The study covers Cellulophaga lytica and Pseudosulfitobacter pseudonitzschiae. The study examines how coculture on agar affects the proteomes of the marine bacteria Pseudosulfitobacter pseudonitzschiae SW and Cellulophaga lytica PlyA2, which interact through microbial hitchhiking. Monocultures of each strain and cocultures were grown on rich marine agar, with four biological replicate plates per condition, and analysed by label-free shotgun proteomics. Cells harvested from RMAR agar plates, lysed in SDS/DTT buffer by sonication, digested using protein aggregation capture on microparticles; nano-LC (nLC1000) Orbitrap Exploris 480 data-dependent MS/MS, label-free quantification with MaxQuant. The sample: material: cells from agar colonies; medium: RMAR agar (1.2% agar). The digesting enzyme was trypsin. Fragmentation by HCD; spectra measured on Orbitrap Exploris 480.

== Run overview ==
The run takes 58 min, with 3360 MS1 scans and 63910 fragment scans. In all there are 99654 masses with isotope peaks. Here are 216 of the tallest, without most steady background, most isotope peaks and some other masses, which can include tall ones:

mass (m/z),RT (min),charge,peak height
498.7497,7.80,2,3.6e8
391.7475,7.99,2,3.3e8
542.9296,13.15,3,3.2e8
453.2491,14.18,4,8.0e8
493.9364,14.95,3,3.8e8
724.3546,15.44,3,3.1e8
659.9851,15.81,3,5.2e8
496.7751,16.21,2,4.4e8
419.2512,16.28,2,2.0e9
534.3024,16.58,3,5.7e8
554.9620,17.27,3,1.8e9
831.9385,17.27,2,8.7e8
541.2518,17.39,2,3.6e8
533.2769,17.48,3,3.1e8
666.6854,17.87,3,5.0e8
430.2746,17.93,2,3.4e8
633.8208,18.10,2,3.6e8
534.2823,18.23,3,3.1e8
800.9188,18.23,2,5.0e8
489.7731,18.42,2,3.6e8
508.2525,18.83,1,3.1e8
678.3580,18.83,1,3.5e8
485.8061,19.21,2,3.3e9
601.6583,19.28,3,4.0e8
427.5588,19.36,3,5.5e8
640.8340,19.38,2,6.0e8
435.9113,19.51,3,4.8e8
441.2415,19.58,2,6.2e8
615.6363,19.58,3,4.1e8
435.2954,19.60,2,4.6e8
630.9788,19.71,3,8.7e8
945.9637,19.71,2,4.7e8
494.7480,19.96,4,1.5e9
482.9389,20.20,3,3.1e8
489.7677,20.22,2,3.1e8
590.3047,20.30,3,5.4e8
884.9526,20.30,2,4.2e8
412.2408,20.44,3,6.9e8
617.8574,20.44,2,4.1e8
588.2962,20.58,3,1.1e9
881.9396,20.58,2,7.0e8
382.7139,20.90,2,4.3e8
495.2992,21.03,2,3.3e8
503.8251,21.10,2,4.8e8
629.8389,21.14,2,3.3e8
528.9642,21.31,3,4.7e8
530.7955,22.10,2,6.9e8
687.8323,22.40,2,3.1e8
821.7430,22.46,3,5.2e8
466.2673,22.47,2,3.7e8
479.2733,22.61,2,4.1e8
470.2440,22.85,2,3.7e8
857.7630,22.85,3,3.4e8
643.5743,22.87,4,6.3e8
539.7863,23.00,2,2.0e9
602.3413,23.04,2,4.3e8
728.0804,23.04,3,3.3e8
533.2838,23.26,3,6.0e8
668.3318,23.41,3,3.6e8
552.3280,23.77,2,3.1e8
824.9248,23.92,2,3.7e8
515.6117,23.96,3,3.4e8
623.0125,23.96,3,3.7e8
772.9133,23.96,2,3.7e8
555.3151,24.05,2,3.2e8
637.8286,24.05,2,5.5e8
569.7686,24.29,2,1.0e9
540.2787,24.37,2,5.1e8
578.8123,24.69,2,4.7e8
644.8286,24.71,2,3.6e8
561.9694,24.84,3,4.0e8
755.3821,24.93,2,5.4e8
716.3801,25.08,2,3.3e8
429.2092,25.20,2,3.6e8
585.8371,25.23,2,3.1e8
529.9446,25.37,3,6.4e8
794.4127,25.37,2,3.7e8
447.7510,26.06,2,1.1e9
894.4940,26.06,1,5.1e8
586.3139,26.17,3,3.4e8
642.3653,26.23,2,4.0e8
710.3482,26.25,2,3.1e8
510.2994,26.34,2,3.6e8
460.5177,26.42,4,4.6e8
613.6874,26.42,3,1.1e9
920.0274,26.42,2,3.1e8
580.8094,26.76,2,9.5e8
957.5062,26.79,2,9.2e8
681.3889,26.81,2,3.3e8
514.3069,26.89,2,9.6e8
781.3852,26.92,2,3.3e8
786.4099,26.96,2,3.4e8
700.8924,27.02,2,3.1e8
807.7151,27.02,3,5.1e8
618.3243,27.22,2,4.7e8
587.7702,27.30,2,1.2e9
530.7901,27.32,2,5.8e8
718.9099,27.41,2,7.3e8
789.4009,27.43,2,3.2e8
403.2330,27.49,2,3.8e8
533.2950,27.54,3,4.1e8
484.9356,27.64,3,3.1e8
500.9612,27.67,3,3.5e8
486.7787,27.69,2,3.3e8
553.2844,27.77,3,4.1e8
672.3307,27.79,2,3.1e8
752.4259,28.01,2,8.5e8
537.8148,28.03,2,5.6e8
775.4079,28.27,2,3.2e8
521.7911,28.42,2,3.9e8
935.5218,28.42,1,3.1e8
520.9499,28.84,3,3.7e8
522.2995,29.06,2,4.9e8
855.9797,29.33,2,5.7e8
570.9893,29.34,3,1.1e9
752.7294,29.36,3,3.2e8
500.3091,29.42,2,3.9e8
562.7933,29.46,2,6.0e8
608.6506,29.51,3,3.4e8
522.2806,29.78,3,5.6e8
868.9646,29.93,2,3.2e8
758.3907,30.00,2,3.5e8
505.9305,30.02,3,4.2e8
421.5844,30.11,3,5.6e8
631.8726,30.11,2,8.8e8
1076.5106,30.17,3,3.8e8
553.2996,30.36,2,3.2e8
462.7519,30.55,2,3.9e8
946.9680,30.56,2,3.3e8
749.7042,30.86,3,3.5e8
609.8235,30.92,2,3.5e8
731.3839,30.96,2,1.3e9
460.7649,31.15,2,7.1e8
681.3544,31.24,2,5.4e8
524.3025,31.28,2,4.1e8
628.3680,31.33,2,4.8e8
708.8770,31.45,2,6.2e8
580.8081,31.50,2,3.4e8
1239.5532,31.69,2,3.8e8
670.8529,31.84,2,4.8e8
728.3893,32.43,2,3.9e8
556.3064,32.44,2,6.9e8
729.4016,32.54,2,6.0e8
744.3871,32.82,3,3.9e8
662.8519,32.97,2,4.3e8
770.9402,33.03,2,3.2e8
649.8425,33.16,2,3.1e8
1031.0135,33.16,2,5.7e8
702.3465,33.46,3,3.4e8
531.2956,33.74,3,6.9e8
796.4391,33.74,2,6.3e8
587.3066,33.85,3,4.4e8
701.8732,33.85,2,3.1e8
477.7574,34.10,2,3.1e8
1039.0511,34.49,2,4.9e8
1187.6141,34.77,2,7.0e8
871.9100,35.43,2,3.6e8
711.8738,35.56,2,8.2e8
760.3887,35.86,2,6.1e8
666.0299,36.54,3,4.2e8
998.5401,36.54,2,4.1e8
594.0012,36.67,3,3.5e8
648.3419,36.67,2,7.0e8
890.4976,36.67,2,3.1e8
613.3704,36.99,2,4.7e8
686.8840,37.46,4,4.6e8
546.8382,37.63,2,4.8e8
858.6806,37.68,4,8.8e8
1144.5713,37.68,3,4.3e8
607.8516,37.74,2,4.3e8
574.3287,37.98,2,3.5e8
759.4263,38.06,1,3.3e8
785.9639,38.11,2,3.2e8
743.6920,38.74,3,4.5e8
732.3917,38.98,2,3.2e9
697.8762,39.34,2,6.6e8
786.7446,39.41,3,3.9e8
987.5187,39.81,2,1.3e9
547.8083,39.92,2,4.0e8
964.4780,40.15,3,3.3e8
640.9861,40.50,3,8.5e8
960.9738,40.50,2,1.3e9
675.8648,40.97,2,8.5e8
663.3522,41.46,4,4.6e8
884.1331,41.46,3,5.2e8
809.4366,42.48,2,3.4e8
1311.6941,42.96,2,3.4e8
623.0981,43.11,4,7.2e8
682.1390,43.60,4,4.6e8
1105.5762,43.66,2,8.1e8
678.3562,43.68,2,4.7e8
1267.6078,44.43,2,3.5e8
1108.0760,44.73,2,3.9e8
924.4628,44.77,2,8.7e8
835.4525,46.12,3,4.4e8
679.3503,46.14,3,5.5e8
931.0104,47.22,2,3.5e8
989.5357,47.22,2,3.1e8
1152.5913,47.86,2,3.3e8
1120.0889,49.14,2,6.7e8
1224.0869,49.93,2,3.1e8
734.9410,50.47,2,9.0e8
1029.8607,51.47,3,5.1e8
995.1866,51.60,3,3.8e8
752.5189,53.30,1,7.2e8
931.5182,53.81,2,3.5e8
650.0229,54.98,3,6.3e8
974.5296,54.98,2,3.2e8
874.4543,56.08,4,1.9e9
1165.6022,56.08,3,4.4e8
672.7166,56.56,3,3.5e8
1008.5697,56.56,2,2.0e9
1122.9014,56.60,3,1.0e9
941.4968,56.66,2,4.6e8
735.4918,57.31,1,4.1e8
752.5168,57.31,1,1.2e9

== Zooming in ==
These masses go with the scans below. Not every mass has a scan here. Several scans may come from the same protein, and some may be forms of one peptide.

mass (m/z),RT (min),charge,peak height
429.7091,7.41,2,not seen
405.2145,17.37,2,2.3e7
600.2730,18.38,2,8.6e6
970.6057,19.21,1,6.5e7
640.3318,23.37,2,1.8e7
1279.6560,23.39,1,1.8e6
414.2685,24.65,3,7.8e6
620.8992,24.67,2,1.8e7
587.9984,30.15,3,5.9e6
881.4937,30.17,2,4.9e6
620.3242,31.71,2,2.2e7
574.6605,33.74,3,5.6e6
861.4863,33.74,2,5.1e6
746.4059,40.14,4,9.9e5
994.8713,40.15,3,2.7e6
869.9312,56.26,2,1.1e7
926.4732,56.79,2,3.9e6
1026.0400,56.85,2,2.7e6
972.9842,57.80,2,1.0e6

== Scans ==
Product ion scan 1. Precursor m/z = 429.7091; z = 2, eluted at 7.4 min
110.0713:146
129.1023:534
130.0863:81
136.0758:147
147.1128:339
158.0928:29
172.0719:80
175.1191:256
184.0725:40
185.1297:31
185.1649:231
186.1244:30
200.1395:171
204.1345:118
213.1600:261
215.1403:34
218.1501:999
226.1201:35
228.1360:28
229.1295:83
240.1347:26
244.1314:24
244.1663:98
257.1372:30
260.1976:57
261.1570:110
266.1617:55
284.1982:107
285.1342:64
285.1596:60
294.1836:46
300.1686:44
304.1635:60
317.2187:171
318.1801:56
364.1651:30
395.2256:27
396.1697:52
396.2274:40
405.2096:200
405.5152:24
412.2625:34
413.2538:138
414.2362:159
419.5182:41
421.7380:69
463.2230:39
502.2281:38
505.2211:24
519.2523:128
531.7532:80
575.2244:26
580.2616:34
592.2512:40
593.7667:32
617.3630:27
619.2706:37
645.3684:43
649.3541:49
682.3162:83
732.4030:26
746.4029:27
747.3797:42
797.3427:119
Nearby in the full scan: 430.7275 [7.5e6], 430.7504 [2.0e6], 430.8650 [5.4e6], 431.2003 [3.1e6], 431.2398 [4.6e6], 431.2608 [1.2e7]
Interpreted peaks: no ion series assigned
Peptide call: unidentified

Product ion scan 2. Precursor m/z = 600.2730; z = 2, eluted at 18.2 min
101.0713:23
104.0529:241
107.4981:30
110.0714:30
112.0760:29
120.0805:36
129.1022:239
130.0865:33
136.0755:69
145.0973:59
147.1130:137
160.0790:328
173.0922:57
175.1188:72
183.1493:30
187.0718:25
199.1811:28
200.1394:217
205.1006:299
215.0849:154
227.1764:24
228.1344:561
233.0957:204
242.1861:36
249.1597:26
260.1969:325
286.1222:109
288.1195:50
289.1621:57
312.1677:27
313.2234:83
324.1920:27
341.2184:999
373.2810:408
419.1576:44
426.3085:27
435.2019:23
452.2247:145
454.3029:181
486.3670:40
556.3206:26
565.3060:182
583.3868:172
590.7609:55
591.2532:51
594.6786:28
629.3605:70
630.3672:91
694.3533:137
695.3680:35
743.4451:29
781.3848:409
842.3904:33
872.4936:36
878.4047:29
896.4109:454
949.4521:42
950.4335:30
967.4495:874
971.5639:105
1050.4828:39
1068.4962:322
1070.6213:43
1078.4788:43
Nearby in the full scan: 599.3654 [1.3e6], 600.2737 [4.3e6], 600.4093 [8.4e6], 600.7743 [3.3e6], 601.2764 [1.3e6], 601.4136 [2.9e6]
Interpreted peaks: 104.0529 (imm. M); 136.0755 (imm. Y); 145.0973 (internal TA-CO); 173.0922 (internal TA); 175.1188 (y1); 187.0718 (internal AD); 205.1006 (a2); 215.0849 (b2-H2O); 233.0957 (b2); 286.1222 (b3-H2O); 288.1195 (internal TAD); 289.1621 (y2); 419.1576 (b4); 435.2019 (y3-NH3); 452.2247 (y3); 565.3060 (y4); 694.3533 (y5); 781.3848 (y6); 878.4047 (y7-H2O); 896.4109 (y7); 967.4495 (y8); 1050.4828 (y9-H2O); 1068.4962 (y9)
Peptide call: MTADSELYNR, near certain, 99%

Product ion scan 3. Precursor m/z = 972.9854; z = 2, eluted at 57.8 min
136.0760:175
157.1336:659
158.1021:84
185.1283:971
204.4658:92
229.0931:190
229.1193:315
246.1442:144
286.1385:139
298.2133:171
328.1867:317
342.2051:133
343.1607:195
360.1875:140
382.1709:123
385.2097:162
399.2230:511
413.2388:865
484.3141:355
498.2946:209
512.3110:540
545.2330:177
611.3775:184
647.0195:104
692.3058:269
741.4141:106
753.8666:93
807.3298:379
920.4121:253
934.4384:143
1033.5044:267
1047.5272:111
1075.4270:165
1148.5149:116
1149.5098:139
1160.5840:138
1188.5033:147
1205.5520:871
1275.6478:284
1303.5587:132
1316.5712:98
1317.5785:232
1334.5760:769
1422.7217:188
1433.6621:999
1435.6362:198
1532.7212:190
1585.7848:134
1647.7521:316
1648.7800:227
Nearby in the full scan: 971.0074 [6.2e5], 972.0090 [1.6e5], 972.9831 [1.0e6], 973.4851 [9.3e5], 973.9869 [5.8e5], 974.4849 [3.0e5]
Interpreted peaks: 136.0760 (imm. Y); 157.1336 (a2); 185.1283 (b2); 229.0931 (internal NN); 229.1193 (y2-NH3); 246.1442 (y2); 286.1385 (internal VEG); 298.2133 (b3); 328.1867 (internal IDV); 342.2051 (internal IID); 343.1607 (y3-NH3); 360.1875 (y3); 385.2097 (internal VVEG); 399.2230 (internal GDII); 413.2388 (b4); 484.3141 (a5); 512.3110 (b5); 611.3775 (b6); 807.3298 (y6); 920.4121 (y7); 1033.5044 (y8); 1148.5149 (y9); 1149.5098 (y9 M+1); 1188.5033 (y10-NH3); 1205.5520 (y10); 1275.6478 (b12); 1316.5712 (y11-H2O); 1317.5785 (y11-NH3); 1334.5760 (y11); 1422.7217 (b13); 1433.6621 (y12); 1532.7212 (y13); 1585.7848 (b14); 1647.7521 (y14)
Peptide call: AIIDVVEGDIIDFYNNL and a sodium ion in place of a proton (+21.982 Da), position not fixed by the fragments, very likely, 90%

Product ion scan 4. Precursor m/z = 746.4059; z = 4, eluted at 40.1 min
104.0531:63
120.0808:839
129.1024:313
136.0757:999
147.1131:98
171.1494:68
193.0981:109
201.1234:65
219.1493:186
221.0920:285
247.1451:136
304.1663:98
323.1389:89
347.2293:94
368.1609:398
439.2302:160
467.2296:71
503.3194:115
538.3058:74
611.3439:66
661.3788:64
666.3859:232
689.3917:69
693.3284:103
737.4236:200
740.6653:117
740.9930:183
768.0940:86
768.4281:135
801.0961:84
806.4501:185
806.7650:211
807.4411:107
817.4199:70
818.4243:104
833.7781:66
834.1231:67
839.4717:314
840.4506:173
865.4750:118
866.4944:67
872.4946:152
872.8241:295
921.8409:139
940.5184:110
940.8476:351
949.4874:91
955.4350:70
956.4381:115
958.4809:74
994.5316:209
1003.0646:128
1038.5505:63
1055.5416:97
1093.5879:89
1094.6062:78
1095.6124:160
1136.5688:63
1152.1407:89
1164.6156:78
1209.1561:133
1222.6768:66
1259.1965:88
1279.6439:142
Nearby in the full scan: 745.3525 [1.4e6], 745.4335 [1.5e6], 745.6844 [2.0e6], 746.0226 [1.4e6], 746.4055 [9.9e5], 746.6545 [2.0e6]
Interpreted peaks: 120.0808 (imm. F); 129.1024 (y1-H2O); 136.0757 (imm. Y); 147.1131 (y1); 193.0981 (a2); 201.1234 (internal VT); 219.1493 (internal FV-CO); 221.0920 (b2); 247.1451 (internal FV); 304.1663 (internal GFV); 347.2293 (y3); 368.1609 (b3); 467.2296 (b4); 503.3194 (y5); 666.3859 (y6); 737.4236 (y7); 768.0940 (y21+++); 768.4281 (y21+++ M+1); 806.4501 (y22+++); 839.4717 (y23+++); 865.4750 (y8); 872.4946 (y24+++); 872.8241 (y24+++ M+1); 940.5184 (y26+++); 940.8476 (y26+++ M+1); 994.5316 (y9); 1093.5879 (y10); 1164.6156 (y11); 1209.1561 (y22++); 1279.6439 (y12)
Peptide call: YGFVVDLNANKIQIKDAVEQAYGVTVK, near certain, 99%

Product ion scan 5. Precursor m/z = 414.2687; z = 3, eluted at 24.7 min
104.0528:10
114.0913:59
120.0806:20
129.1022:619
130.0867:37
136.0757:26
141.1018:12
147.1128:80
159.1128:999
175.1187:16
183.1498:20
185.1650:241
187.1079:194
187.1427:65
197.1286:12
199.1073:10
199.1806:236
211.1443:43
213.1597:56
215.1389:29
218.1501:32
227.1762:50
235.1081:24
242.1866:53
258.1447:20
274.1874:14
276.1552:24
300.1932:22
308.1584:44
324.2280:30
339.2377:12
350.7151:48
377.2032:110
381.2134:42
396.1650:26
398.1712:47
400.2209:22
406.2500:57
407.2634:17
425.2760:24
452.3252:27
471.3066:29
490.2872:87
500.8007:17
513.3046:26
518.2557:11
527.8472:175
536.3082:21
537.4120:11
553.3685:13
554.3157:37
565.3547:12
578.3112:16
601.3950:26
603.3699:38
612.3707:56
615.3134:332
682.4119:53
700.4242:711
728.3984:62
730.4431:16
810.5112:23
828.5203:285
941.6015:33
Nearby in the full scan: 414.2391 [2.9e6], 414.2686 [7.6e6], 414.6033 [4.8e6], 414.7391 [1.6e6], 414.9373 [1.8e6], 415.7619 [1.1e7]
Interpreted peaks: 129.1022 (y1-H2O); 130.0867 (y1-NH3); 147.1128 (y1); 159.1128 (a2); 183.1498 (internal PI-CO); 185.1650 (internal VL-CO); 187.1079 (b2); 187.1427 (internal IT-CO); 197.1286 (internal IT-H2O); 199.1806 (internal LI-CO); 211.1443 (internal PI); 213.1597 (internal VL); 215.1389 (internal IT); 227.1762 (internal LI); 242.1866 (internal IK); 258.1447 (y2-H2O); 276.1552 (y2); 300.1932 (b3); 324.2280 (internal PII); 339.2377 (internal IKP); 350.7151 (y6++); 377.2032 (y3); 406.2500 (y7-NH3++); 425.2760 (internal PIIT); 452.3252 (internal LIKP); 471.3066 (y8++); 490.2872 (y4); 527.8472 (y9++); 554.3157 (internal PIITE); 603.3699 (y5); 682.4119 (y6-H2O); 700.4242 (y6); 810.5112 (y7-H2O); 828.5203 (y7); 941.6015 (y8)
Peptide call: SVLIKPIITEK, near certain, 99%

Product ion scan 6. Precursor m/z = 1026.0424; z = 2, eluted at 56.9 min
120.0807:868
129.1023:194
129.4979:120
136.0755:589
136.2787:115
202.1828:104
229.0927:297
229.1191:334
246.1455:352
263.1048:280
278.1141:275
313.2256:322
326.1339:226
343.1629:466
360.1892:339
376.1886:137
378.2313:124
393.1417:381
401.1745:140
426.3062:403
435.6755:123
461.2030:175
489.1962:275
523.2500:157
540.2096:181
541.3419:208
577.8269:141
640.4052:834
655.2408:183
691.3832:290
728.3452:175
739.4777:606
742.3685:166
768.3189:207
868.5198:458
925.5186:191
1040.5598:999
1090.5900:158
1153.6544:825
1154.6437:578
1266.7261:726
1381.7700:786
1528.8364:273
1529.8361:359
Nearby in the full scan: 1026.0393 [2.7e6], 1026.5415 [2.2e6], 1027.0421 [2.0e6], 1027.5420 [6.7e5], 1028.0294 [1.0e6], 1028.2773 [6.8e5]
Relative to scan 3, this peptide measures about 106.11 Da heavier. Shared peaks include scan 3's y2 and y3. Moved by the same mass: scan 3's b12 to 1381.7700 (b13 here), b13 to 1528.8364 (b14 here).
Interpreted peaks: 120.0807 (imm. F); 136.0755 (imm. Y); 229.0927 (internal NN); 229.1191 (y2-NH3); 246.1455 (y2); 263.1048 (internal DF); 278.1141 (internal YN); 313.2256 (b3); 343.1629 (y3-NH3); 360.1892 (y3); 376.1886 (internal IDF); 426.3062 (b4); 523.2500 (y4); 540.2096 (internal DFYN); 541.3419 (b5); 640.4052 (b6); 691.3832 (b13++); 739.4777 (b7); 768.3189 (y6-NH3); 868.5198 (b8); 925.5186 (b9); 1040.5598 (b10); 1153.6544 (b11); 1266.7261 (b12); 1381.7700 (b13); 1528.8364 (b14); 1529.8361 (b14 M+1)
Peptide call: KAIIDVVEGDIIDFYNNL, near certain, 99%

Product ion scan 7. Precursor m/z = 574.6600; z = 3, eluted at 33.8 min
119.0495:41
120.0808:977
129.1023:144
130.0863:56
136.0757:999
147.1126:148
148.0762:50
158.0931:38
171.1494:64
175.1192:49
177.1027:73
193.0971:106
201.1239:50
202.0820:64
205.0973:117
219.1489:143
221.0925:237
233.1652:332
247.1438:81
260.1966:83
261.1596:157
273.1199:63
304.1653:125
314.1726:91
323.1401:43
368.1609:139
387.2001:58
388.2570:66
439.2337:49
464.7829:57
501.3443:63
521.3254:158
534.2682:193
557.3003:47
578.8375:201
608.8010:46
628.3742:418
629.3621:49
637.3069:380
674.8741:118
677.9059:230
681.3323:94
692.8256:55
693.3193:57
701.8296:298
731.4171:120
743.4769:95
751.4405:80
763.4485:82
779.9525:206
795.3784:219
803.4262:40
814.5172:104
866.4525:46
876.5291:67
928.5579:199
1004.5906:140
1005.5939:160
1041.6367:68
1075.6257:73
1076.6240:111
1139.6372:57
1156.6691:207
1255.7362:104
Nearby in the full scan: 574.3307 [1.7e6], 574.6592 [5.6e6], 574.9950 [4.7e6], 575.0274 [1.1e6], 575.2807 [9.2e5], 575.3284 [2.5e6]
Relative to scan 4, this peptide measures about 1260.64 Da lighter. The peaks in common include scan 4's b2, b3 and y1. Moved by the same mass, divided by the ion's charge: scan 4's y22++ to 578.8375 (y10++ here).
Interpreted peaks: 120.0808 (imm. F); 129.1023 (y1-H2O); 130.0863 (y1-NH3); 136.0757 (imm. Y); 147.1126 (y1); 177.1027 (internal GF-CO); 193.0971 (a2); 205.0973 (internal GF); 219.1489 (internal FV-CO); 221.0925 (b2); 247.1438 (internal FV); 260.1966 (y2); 304.1653 (internal GFV); 314.1726 (internal VVD); 368.1609 (b3); 388.2570 (y3); 464.7829 (y8++); 501.3443 (y4); 521.3254 (y9++); 578.8375 (y10++); 628.3742 (y11++); 677.9059 (y12++); 743.4769 (y6); 751.4405 (y13++); 779.9525 (y14++); 814.5172 (y7); 928.5579 (y8); 1041.6367 (y9); 1139.6372 (y10-NH3); 1156.6691 (y10); 1255.7362 (y11)
Peptide call: YGFVVDLNANKIQIK, near certain, 99%

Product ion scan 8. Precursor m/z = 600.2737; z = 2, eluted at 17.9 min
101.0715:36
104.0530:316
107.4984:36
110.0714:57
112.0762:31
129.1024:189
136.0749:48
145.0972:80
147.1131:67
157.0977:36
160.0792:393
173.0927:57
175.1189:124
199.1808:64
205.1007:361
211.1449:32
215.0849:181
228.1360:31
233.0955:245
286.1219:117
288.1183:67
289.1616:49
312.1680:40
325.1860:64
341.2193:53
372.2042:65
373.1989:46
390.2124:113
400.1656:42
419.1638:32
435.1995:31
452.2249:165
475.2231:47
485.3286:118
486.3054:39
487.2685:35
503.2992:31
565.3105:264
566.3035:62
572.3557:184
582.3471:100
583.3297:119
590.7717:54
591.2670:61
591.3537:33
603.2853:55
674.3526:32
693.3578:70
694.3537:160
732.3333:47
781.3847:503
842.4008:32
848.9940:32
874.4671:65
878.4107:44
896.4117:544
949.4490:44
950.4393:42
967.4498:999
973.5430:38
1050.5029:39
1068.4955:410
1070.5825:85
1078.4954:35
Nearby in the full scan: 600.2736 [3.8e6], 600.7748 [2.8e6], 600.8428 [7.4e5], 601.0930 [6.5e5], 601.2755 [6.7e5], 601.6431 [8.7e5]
The same precursor as scan 2 and at about the same time. Shared peaks include that scan's y2, y3, y4, y5, y6, y7, y8 and y9.
Interpreted peaks: 104.0530 (imm. M); 136.0749 (imm. Y); 145.0972 (internal TA-CO); 173.0927 (internal TA); 175.1189 (y1); 205.1007 (a2); 215.0849 (b2-H2O); 233.0955 (b2); 286.1219 (b3-H2O); 288.1183 (internal TAD); 289.1616 (y2); 419.1638 (b4); 435.1995 (y3-NH3); 452.2249 (y3); 475.2231 (y8-H2O++); 565.3105 (y4); 591.2670 (prec-H2O++); 694.3537 (y5); 781.3847 (y6); 896.4117 (y7); 967.4498 (y8); 1068.4955 (y9)
Peptide call: MTADSELYNR, near certain, 99%

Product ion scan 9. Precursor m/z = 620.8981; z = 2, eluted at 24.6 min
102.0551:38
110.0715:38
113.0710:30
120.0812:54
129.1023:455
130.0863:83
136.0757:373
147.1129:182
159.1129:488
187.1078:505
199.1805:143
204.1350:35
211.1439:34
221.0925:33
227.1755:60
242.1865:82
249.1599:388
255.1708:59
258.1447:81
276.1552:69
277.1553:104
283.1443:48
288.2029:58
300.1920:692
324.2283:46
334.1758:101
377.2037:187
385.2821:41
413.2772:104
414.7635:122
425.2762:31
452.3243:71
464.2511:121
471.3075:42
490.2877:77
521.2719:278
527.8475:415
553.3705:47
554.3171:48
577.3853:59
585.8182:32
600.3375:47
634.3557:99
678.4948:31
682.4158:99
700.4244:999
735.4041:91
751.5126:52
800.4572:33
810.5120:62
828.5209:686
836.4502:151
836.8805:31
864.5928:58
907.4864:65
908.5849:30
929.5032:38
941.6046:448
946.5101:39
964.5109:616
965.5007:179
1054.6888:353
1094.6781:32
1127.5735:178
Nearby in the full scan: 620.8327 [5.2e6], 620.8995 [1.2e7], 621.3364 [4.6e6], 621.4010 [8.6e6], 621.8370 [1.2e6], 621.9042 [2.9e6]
The same neutral mass as scan 5, in a different charge state and at about the same time. Recurring here: that scan's y2, y3, y4, y6, y7, y8, y8++ and y9++.
Interpreted peaks: 102.0551 (imm. E); 129.1023 (y1-H2O); 130.0863 (y1-NH3); 147.1129 (y1); 159.1129 (a2); 187.1078 (b2); 199.1805 (internal LI-CO); 211.1439 (internal PI); 227.1755 (internal LI); 242.1865 (internal IK); 258.1447 (y2-H2O); 276.1552 (y2); 300.1920 (b3); 324.2283 (internal PII); 377.2037 (y3); 385.2821 (a4); 413.2772 (b4); 414.7635 (y7++); 425.2762 (internal PIIT); 452.3243 (internal LIKP); 471.3075 (y8++); 490.2877 (y4); 527.8475 (y9++); 554.3171 (internal PIITE); 577.3853 (y10++); 682.4158 (y6-H2O); 700.4244 (y6); 751.5126 (b7); 810.5120 (y7-H2O); 828.5209 (y7); 864.5928 (b8); 941.6046 (y8); 1054.6888 (y9); 1094.6781 (b10)
Peptide call: SVLIKPIITEK, near certain, 99%

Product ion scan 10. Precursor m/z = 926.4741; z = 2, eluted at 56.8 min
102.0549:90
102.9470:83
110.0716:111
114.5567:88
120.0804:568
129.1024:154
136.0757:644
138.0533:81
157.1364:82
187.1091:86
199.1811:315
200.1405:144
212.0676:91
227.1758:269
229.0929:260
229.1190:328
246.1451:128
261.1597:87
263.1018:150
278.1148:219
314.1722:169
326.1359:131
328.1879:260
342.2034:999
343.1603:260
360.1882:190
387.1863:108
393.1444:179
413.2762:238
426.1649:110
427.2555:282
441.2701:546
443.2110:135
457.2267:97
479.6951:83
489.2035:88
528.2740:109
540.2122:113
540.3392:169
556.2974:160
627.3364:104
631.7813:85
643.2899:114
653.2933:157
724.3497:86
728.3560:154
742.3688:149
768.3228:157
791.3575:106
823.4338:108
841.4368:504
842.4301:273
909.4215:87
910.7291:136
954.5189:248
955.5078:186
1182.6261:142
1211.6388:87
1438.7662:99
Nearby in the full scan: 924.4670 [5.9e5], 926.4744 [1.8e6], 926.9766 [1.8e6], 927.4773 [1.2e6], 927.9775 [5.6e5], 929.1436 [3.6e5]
Compared with scan 6, the neutral mass is about 199.14 Da lighter. Shared peaks include that scan's y2 and y3. Moved by the same mass: scan 6's b4 to 227.1758 (b2 here), b5 to 342.2034 (b3 here), b6 to 441.2701 (b4 here), b7 to 540.3392 (b5 here), b10 to 841.4368 (b8 here).
Interpreted peaks: 102.0549 (imm. E); 120.0804 (imm. F); 136.0757 (imm. Y); 199.1811 (a2); 227.1758 (b2); 229.0929 (internal NN); 229.1190 (y2-NH3); 246.1451 (y2); 263.1018 (internal DF); 278.1148 (internal YN); 314.1722 (internal DVV); 328.1879 (internal IDV); 342.2034 (b3); 343.1603 (y3-NH3); 360.1882 (y3); 413.2762 (a4); 426.1649 (internal DFY); 427.2555 (internal IDVV); 441.2701 (b4); 443.2110 (internal DVVE); 457.2267 (internal DIID); 540.2122 (internal DFYN); 540.3392 (b5); 653.2933 (y5-NH3); 768.3228 (y6-NH3); 841.4368 (b8); 954.5189 (b9); 1182.6261 (b11)
Peptide call: IIDVVEGDIIDFYNNL, near certain, 99%

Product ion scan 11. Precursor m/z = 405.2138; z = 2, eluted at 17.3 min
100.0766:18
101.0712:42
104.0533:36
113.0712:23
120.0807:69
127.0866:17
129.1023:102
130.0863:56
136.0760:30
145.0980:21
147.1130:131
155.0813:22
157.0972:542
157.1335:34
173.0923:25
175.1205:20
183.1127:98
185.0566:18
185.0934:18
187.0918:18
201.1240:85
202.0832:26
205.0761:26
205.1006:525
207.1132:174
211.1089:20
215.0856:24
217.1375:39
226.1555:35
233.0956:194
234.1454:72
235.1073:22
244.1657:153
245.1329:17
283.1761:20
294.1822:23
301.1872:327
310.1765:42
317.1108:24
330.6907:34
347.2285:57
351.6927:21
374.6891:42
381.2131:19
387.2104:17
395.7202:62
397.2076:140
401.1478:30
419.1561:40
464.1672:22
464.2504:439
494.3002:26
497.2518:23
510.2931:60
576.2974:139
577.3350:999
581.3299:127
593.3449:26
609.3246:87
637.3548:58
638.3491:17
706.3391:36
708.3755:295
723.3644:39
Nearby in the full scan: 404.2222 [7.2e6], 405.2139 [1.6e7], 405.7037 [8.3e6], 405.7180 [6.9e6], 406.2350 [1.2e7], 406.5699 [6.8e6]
Interpreted peaks: 104.0533 (imm. M); 127.0866 (internal GP-CO); 129.1023 (y1-H2O); 130.0863 (y1-NH3); 136.0760 (imm. Y); 147.1130 (y1); 155.0813 (internal GP); 205.1006 (a2); 215.0856 (b2-H2O); 217.1375 (internal MI-CO); 226.1555 (y2-H2O); 233.0956 (b2); 244.1657 (y2); 245.1329 (internal MI); 283.1761 (y3-H2O); 301.1872 (y3); 464.2504 (y4); 577.3350 (y5); 708.3755 (y6)
Peptide call: TMIYGPK, very likely, 90%

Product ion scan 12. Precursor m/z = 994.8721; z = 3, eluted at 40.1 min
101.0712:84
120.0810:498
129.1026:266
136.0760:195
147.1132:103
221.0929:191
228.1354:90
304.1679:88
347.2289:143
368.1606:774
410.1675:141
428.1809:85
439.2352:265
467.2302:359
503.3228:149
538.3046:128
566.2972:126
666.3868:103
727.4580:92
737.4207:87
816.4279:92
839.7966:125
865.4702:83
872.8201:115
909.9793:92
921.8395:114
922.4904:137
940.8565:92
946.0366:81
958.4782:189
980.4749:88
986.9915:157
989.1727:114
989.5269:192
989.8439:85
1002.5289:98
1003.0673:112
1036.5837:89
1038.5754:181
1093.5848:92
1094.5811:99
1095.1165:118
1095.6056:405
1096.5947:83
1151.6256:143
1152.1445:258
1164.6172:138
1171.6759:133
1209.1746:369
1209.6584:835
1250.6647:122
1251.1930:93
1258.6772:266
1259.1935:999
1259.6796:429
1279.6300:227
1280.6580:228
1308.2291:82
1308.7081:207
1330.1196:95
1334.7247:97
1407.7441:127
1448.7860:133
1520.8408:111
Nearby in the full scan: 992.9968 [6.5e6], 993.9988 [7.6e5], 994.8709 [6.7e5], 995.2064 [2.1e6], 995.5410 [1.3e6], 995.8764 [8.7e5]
Same neutral mass as scan 4, at another charge and at about the same time. Recurring here: scan 4's y5, y6, y7, y8, y10, y11, y12 and y22++.
Interpreted peaks: 101.0712 (imm. Q); 120.0810 (imm. F); 129.1026 (y1-H2O); 136.0760 (imm. Y); 147.1132 (y1); 221.0929 (b2); 304.1679 (internal GFV); 347.2289 (y3); 368.1606 (b3); 439.2352 (a4); 467.2302 (b4); 503.3228 (y5); 538.3046 (a5); 566.2972 (b5); 666.3868 (y6); 737.4207 (y7); 816.4279 (y15-NH3++); 865.4702 (y8); 909.9793 (b16++); 1093.5848 (y10); 1094.5811 (y10 M+1); 1095.1165 (y20++); 1151.6256 (y21++); 1164.6172 (y11); 1209.1746 (y22++); 1258.6772 (y23++); 1279.6300 (y12); 1308.2291 (y24++); 1334.7247 (b12); 1407.7441 (y13); 1520.8408 (y14)
Peptide call: YGFVVDLNANKIQIKDAVEQAYGVTVK, near certain, 99%

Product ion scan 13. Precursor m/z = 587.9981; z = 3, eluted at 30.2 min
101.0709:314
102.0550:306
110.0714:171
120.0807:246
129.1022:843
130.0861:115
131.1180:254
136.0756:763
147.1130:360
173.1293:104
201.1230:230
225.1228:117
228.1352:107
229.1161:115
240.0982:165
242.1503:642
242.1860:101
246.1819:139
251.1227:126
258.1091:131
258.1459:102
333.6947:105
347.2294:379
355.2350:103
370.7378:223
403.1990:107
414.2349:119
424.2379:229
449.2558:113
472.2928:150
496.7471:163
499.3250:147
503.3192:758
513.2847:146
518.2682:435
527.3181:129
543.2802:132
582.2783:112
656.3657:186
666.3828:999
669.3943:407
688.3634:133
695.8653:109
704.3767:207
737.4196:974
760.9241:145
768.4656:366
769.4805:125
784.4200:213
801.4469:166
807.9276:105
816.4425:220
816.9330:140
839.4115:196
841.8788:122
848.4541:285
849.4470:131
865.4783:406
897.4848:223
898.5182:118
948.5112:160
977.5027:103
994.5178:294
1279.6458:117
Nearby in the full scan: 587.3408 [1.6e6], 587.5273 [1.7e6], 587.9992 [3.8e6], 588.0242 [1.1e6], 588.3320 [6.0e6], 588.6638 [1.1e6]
Relative to scan 12, this peptide measures about 1220.62 Da lighter. The peaks in common include scan 12's y1, y3, y5, y6, y7, y8 and y12.
Interpreted peaks: 101.0709 (imm. Q); 102.0550 (imm. E); 129.1022 (y1-H2O); 130.0861 (y1-NH3); 136.0756 (imm. Y); 147.1130 (y1); 173.1293 (internal VT-CO); 201.1230 (internal VT); 225.1228 (b2-NH3); 229.1161 (internal VE); 240.0982 (internal EQ-H2O); 242.1503 (b2); 242.1860 (internal IK); 246.1819 (y2); 258.1091 (internal EQ); 258.1459 (internal GVT); 333.6947 (y6++); 347.2294 (y3); 355.2350 (b3); 414.2349 (internal KDAV); 424.2379 (y8-H2O++); 449.2558 (b8++); 503.3192 (y5); 513.2847 (b9++); 666.3828 (y6); 669.3943 (b6); 695.8653 (y13-NH3++); 704.3767 (y13++); 737.4196 (y7); 760.9241 (y14++); 768.4656 (b7); 816.4425 (y15-NH3++); 848.4541 (y8-NH3); 865.4783 (y8); 977.5027 (y9-NH3); 994.5178 (y9); 1279.6458 (y12)
Peptide call: IQIKDAVEQAYGVTVK, near certain, 99%

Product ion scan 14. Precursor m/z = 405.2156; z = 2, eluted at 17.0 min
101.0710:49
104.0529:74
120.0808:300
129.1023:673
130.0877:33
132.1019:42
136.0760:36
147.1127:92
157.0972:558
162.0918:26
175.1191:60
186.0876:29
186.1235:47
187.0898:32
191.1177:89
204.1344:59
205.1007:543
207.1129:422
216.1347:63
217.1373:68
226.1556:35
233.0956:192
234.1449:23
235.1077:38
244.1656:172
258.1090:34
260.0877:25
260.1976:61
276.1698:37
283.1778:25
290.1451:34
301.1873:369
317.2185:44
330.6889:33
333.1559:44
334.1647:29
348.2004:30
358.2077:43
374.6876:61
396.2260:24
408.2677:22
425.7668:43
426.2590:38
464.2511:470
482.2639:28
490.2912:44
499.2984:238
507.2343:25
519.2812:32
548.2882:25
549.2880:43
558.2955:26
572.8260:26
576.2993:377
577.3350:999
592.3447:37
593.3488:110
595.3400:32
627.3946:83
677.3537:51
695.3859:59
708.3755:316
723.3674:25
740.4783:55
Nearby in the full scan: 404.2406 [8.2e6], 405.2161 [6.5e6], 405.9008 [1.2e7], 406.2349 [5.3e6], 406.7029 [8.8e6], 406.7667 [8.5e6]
Same precursor as scan 11 and at about the same time. Shared peaks include scan 11's b2, y1, y2, y3, y4, y5 and y6.
Interpreted peaks: 104.0529 (imm. M); 129.1023 (y1-H2O); 130.0877 (y1-NH3); 136.0760 (imm. Y); 147.1127 (y1); 205.1007 (a2); 226.1556 (y2-H2O); 233.0956 (b2); 244.1656 (y2); 283.1778 (y3-H2O); 301.1873 (y3); 464.2511 (y4); 577.3350 (y5); 708.3755 (y6)
Peptide call: TMIYGPK, near certain, 99%
Likely co-fragmented peptide: SFGSDLGK, 2+, precursor 405.70. Ions: 204.1344 (y2); 235.1077 (b2); 317.2185 (y3); 519.2812 (y5); 576.2993 (y6); 723.3674 (y7)

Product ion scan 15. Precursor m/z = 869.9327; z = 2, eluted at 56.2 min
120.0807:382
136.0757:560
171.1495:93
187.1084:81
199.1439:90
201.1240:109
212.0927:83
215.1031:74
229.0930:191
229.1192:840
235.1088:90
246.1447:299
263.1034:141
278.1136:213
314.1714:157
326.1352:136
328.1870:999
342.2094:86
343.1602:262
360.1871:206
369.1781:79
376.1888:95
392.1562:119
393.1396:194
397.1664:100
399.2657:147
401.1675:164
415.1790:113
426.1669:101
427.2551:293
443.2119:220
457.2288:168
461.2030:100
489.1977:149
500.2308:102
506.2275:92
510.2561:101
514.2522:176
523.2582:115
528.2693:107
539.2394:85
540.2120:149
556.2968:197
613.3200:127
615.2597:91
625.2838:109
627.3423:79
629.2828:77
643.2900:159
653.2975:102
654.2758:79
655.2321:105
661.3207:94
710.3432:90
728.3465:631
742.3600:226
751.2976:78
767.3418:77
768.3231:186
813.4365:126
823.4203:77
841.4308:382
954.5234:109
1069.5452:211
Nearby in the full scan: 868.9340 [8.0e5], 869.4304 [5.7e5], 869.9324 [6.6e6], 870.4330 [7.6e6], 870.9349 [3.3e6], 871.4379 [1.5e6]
Against scan 10, the neutral mass is about 113.08 Da lighter. Recurring here: scan 10's y2 and y3. Moved by the same mass: that scan's b3 to 229.1192 (b2 here), b4 to 328.1870 (b3 here), b5 to 427.2551 (b4 here), b8 to 728.3465 (b7 here), b9 to 841.4308 (b8 here).
Interpreted peaks: 120.0807 (imm. F); 136.0757 (imm. Y); 171.1495 (internal VV-CO); 187.1084 (internal DV-CO); 199.1439 (internal VV); 201.1240 (a2); 215.1031 (internal DV); 229.0930 (internal NN); 229.1192 (b2); 235.1088 (internal DF-CO); 246.1447 (y2); 263.1034 (internal DF); 278.1136 (internal YN); 314.1714 (internal DVV); 328.1870 (b3); 343.1602 (y3-NH3); 360.1871 (y3); 376.1888 (internal IDF); 392.1562 (internal YNN); 401.1675 (internal VEGD); 426.1669 (internal DFY); 427.2551 (b4); 443.2119 (internal DVVE); 457.2288 (internal DIID); 506.2275 (y4-NH3); 523.2582 (y4); 540.2120 (internal DFYN); 556.2968 (b5); 613.3200 (b6); 653.2975 (y5-NH3); 710.3432 (b7-H2O); 728.3465 (b7); 767.3418 (y6-H2O); 768.3231 (y6-NH3); 813.4365 (a8); 823.4203 (b8-H2O); 841.4308 (b8); 954.5234 (b9); 1069.5452 (b10)
Peptide call: IDVVEGDIIDFYNNL, near certain, 99%

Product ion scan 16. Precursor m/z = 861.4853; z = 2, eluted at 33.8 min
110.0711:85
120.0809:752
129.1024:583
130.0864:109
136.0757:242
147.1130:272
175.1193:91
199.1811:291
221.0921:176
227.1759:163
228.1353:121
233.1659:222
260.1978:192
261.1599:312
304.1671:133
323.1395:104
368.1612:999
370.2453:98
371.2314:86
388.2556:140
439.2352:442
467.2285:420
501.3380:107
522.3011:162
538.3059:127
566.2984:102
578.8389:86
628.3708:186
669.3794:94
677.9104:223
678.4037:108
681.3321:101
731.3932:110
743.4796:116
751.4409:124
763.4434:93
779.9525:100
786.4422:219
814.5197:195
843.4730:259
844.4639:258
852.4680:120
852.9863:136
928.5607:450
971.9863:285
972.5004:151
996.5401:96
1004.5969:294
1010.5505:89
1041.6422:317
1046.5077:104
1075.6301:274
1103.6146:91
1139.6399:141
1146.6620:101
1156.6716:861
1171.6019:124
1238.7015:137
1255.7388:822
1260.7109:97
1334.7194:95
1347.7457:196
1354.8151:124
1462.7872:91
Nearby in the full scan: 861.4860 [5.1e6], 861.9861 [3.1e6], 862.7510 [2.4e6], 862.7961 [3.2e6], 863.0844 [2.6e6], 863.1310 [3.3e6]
The same neutral mass as scan 7, at another charge and at about the same time. Recurring here: scan 7's y9, y10, y10++, y11, y11++, y12++, y13++ and y14++.
Interpreted peaks: 120.0809 (imm. F); 129.1024 (y1-H2O); 130.0864 (y1-NH3); 136.0757 (imm. Y); 147.1130 (y1); 221.0921 (b2); 228.1353 (internal LN); 260.1978 (y2); 304.1671 (internal GFV); 368.1612 (b3); 370.2453 (y3-H2O); 371.2314 (y3-NH3); 388.2556 (y3); 439.2352 (a4); 467.2285 (b4); 501.3380 (y4); 538.3059 (a5); 566.2984 (b5); 578.8389 (y10++); 628.3708 (y11++); 677.9104 (y12++); 681.3321 (b6); 743.4796 (y6); 751.4409 (y13++); 779.9525 (y14++); 814.5197 (y7); 928.5607 (y8); 1041.6422 (y9); 1139.6399 (y10-NH3); 1156.6716 (y10); 1238.7015 (y11-NH3); 1255.7388 (y11); 1334.7194 (b12); 1354.8151 (y12)
Peptide call: YGFVVDLNANKIQIK, near certain, 99%

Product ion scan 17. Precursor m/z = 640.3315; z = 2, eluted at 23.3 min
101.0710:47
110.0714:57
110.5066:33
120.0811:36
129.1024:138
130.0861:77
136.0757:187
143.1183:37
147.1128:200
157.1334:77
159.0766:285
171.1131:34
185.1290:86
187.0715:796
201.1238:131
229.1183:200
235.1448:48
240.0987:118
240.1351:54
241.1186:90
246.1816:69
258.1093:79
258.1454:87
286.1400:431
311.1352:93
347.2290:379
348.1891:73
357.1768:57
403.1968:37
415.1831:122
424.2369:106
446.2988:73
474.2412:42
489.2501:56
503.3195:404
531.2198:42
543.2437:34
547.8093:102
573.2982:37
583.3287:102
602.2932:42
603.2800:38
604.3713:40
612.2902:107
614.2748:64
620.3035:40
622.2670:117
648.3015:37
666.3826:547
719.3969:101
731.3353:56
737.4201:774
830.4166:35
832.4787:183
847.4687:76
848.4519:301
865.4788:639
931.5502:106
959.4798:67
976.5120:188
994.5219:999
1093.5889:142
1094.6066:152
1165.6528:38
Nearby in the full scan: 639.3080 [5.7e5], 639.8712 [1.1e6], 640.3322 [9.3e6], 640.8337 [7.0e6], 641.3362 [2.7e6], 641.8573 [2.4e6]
Against scan 13, this peptide measures about 482.32 Da lighter. Recurring here: scan 13's y1, y2, y3, y5, y6, y7, y8 and y9. Shifted by that mass: scan 13's b6 to 187.0715 (b2 here), b7 to 286.1400 (b3 here).
Interpreted peaks: 101.0710 (imm. Q); 129.1024 (y1-H2O); 130.0861 (y1-NH3); 136.0757 (imm. Y); 143.1183 (internal AV-CO); 147.1128 (y1); 159.0766 (a2); 171.1131 (internal AV); 187.0715 (b2); 201.1238 (internal VT); 229.1183 (internal VE); 240.0987 (internal EQ-H2O); 246.1816 (y2); 258.1093 (internal EQ); 258.1454 (a3); 286.1400 (b3); 347.2290 (y3); 357.1768 (internal VEQ); 415.1831 (b4); 424.2369 (y8-H2O++); 446.2988 (y4); 489.2501 (y9-NH3++); 503.3195 (y5); 543.2437 (b5); 614.2748 (b6); 666.3826 (y6); 737.4201 (y7); 847.4687 (y8-H2O); 848.4519 (y8-NH3); 865.4788 (y8); 976.5120 (y9-H2O); 994.5219 (y9); 1093.5889 (y10)
Peptide call: DAVEQAYGVTVK, near certain, 99%
Likely co-fragmented peptide: IAYVLDKESLK, 2+, precursor 639.87. Ions: 185.1290 (b2); 348.1891 (b3); 604.3713 (y5); 719.3969 (y6); 832.4787 (y7); 931.5502 (y8); 1094.6066 (y9); 1165.6528 (y10)

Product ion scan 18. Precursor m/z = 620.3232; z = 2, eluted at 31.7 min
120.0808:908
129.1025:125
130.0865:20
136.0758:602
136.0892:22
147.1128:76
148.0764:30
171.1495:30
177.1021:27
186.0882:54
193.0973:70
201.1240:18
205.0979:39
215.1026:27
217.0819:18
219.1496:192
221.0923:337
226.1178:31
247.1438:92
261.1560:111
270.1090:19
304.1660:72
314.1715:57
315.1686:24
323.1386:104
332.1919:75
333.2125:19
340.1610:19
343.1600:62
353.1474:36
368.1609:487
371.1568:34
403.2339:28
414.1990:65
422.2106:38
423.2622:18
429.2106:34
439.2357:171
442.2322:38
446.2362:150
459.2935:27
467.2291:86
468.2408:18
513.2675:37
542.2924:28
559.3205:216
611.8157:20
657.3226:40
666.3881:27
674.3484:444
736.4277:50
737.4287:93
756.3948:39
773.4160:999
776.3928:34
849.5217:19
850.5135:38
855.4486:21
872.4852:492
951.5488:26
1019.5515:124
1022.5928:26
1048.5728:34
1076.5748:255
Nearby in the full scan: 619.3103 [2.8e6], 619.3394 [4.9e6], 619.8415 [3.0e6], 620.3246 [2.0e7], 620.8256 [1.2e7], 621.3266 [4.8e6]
Relative to scan 16, the neutral mass is about 482.32 Da lighter. Recurring here: that scan's b2, b3, b4 and y1. Shifted by that mass: that scan's y6 to 261.1560 (y2 here), y7 to 332.1919 (y3 here), y8 to 446.2362 (y4 here), y9 to 559.3205 (y5 here), y10 to 674.3484 (y6 here).
Interpreted peaks: 120.0808 (imm. F); 129.1025 (y1-H2O); 130.0865 (y1-NH3); 136.0758 (imm. Y); 147.1128 (y1); 177.1021 (internal GF-CO); 186.0882 (internal NA); 193.0973 (a2); 205.0979 (internal GF); 215.1026 (internal VD); 219.1496 (internal FV-CO); 221.0923 (b2); 247.1438 (internal FV); 261.1560 (y2); 304.1660 (internal GFV); 314.1715 (internal VVD); 315.1686 (y3-NH3); 332.1919 (y3); 343.1600 (internal DLN); 368.1609 (b3); 403.2339 (internal GFVV); 414.1990 (internal DLNA); 429.2106 (y4-NH3); 439.2357 (a4); 442.2322 (internal VDLN); 446.2362 (y4); 467.2291 (b4); 542.2924 (y5-NH3); 559.3205 (y5); 611.8157 (prec-NH3++); 657.3226 (y6-NH3); 674.3484 (y6); 756.3948 (y7-NH3); 773.4160 (y7); 776.3928 (b7-H2O); 872.4852 (y8); 1019.5515 (y9); 1076.5748 (y10)
Peptide call: YGFVVDLNANK, near certain, 99%

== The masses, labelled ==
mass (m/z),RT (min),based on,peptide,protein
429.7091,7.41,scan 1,no label,-
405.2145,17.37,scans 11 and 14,TMIYGPK,rplW
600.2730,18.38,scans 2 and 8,MTADSELYNR,rplW
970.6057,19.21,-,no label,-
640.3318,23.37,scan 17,DAVEQAYGVTVK,rplW
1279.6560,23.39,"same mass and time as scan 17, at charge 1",DAVEQAYGVTVK,rplW
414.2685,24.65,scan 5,SVLIKPIITEK,rplW
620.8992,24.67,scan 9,SVLIKPIITEK,rplW
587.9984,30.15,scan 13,IQIKDAVEQAYGVTVK,rplW
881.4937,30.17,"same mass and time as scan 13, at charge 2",IQIKDAVEQAYGVTVK,rplW
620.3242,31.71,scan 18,YGFVVDLNANK,rplW
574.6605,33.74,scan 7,YGFVVDLNANKIQIK,rplW
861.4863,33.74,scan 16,YGFVVDLNANKIQIK,rplW
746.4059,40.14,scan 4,YGFVVDLNANKIQIKDAVEQAYGVTVK,rplW
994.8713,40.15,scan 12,YGFVVDLNANKIQIKDAVEQAYGVTVK,rplW
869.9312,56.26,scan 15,IDVVEGDIIDFYNNL,rplW
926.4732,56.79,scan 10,IIDVVEGDIIDFYNNL,rplW
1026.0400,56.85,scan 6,KAIIDVVEGDIIDFYNNL,rplW
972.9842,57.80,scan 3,"AIIDVVEGDIIDFYNNL and a sodium ion in place of a proton (+21.982 Da), position not fixed by the fragments",rplW

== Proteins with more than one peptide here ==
- Scans 2, 3, 4, 5, 6, 7, 8, 9, 10, 11, 12, 13, 14, 15, 16, 17 and 18: 12 peptides of Large ribosomal subunit protein uL23 (rplW, F0REZ4). These scans cover residues 2-49, 53-59 and 79-96 of its 96 residues.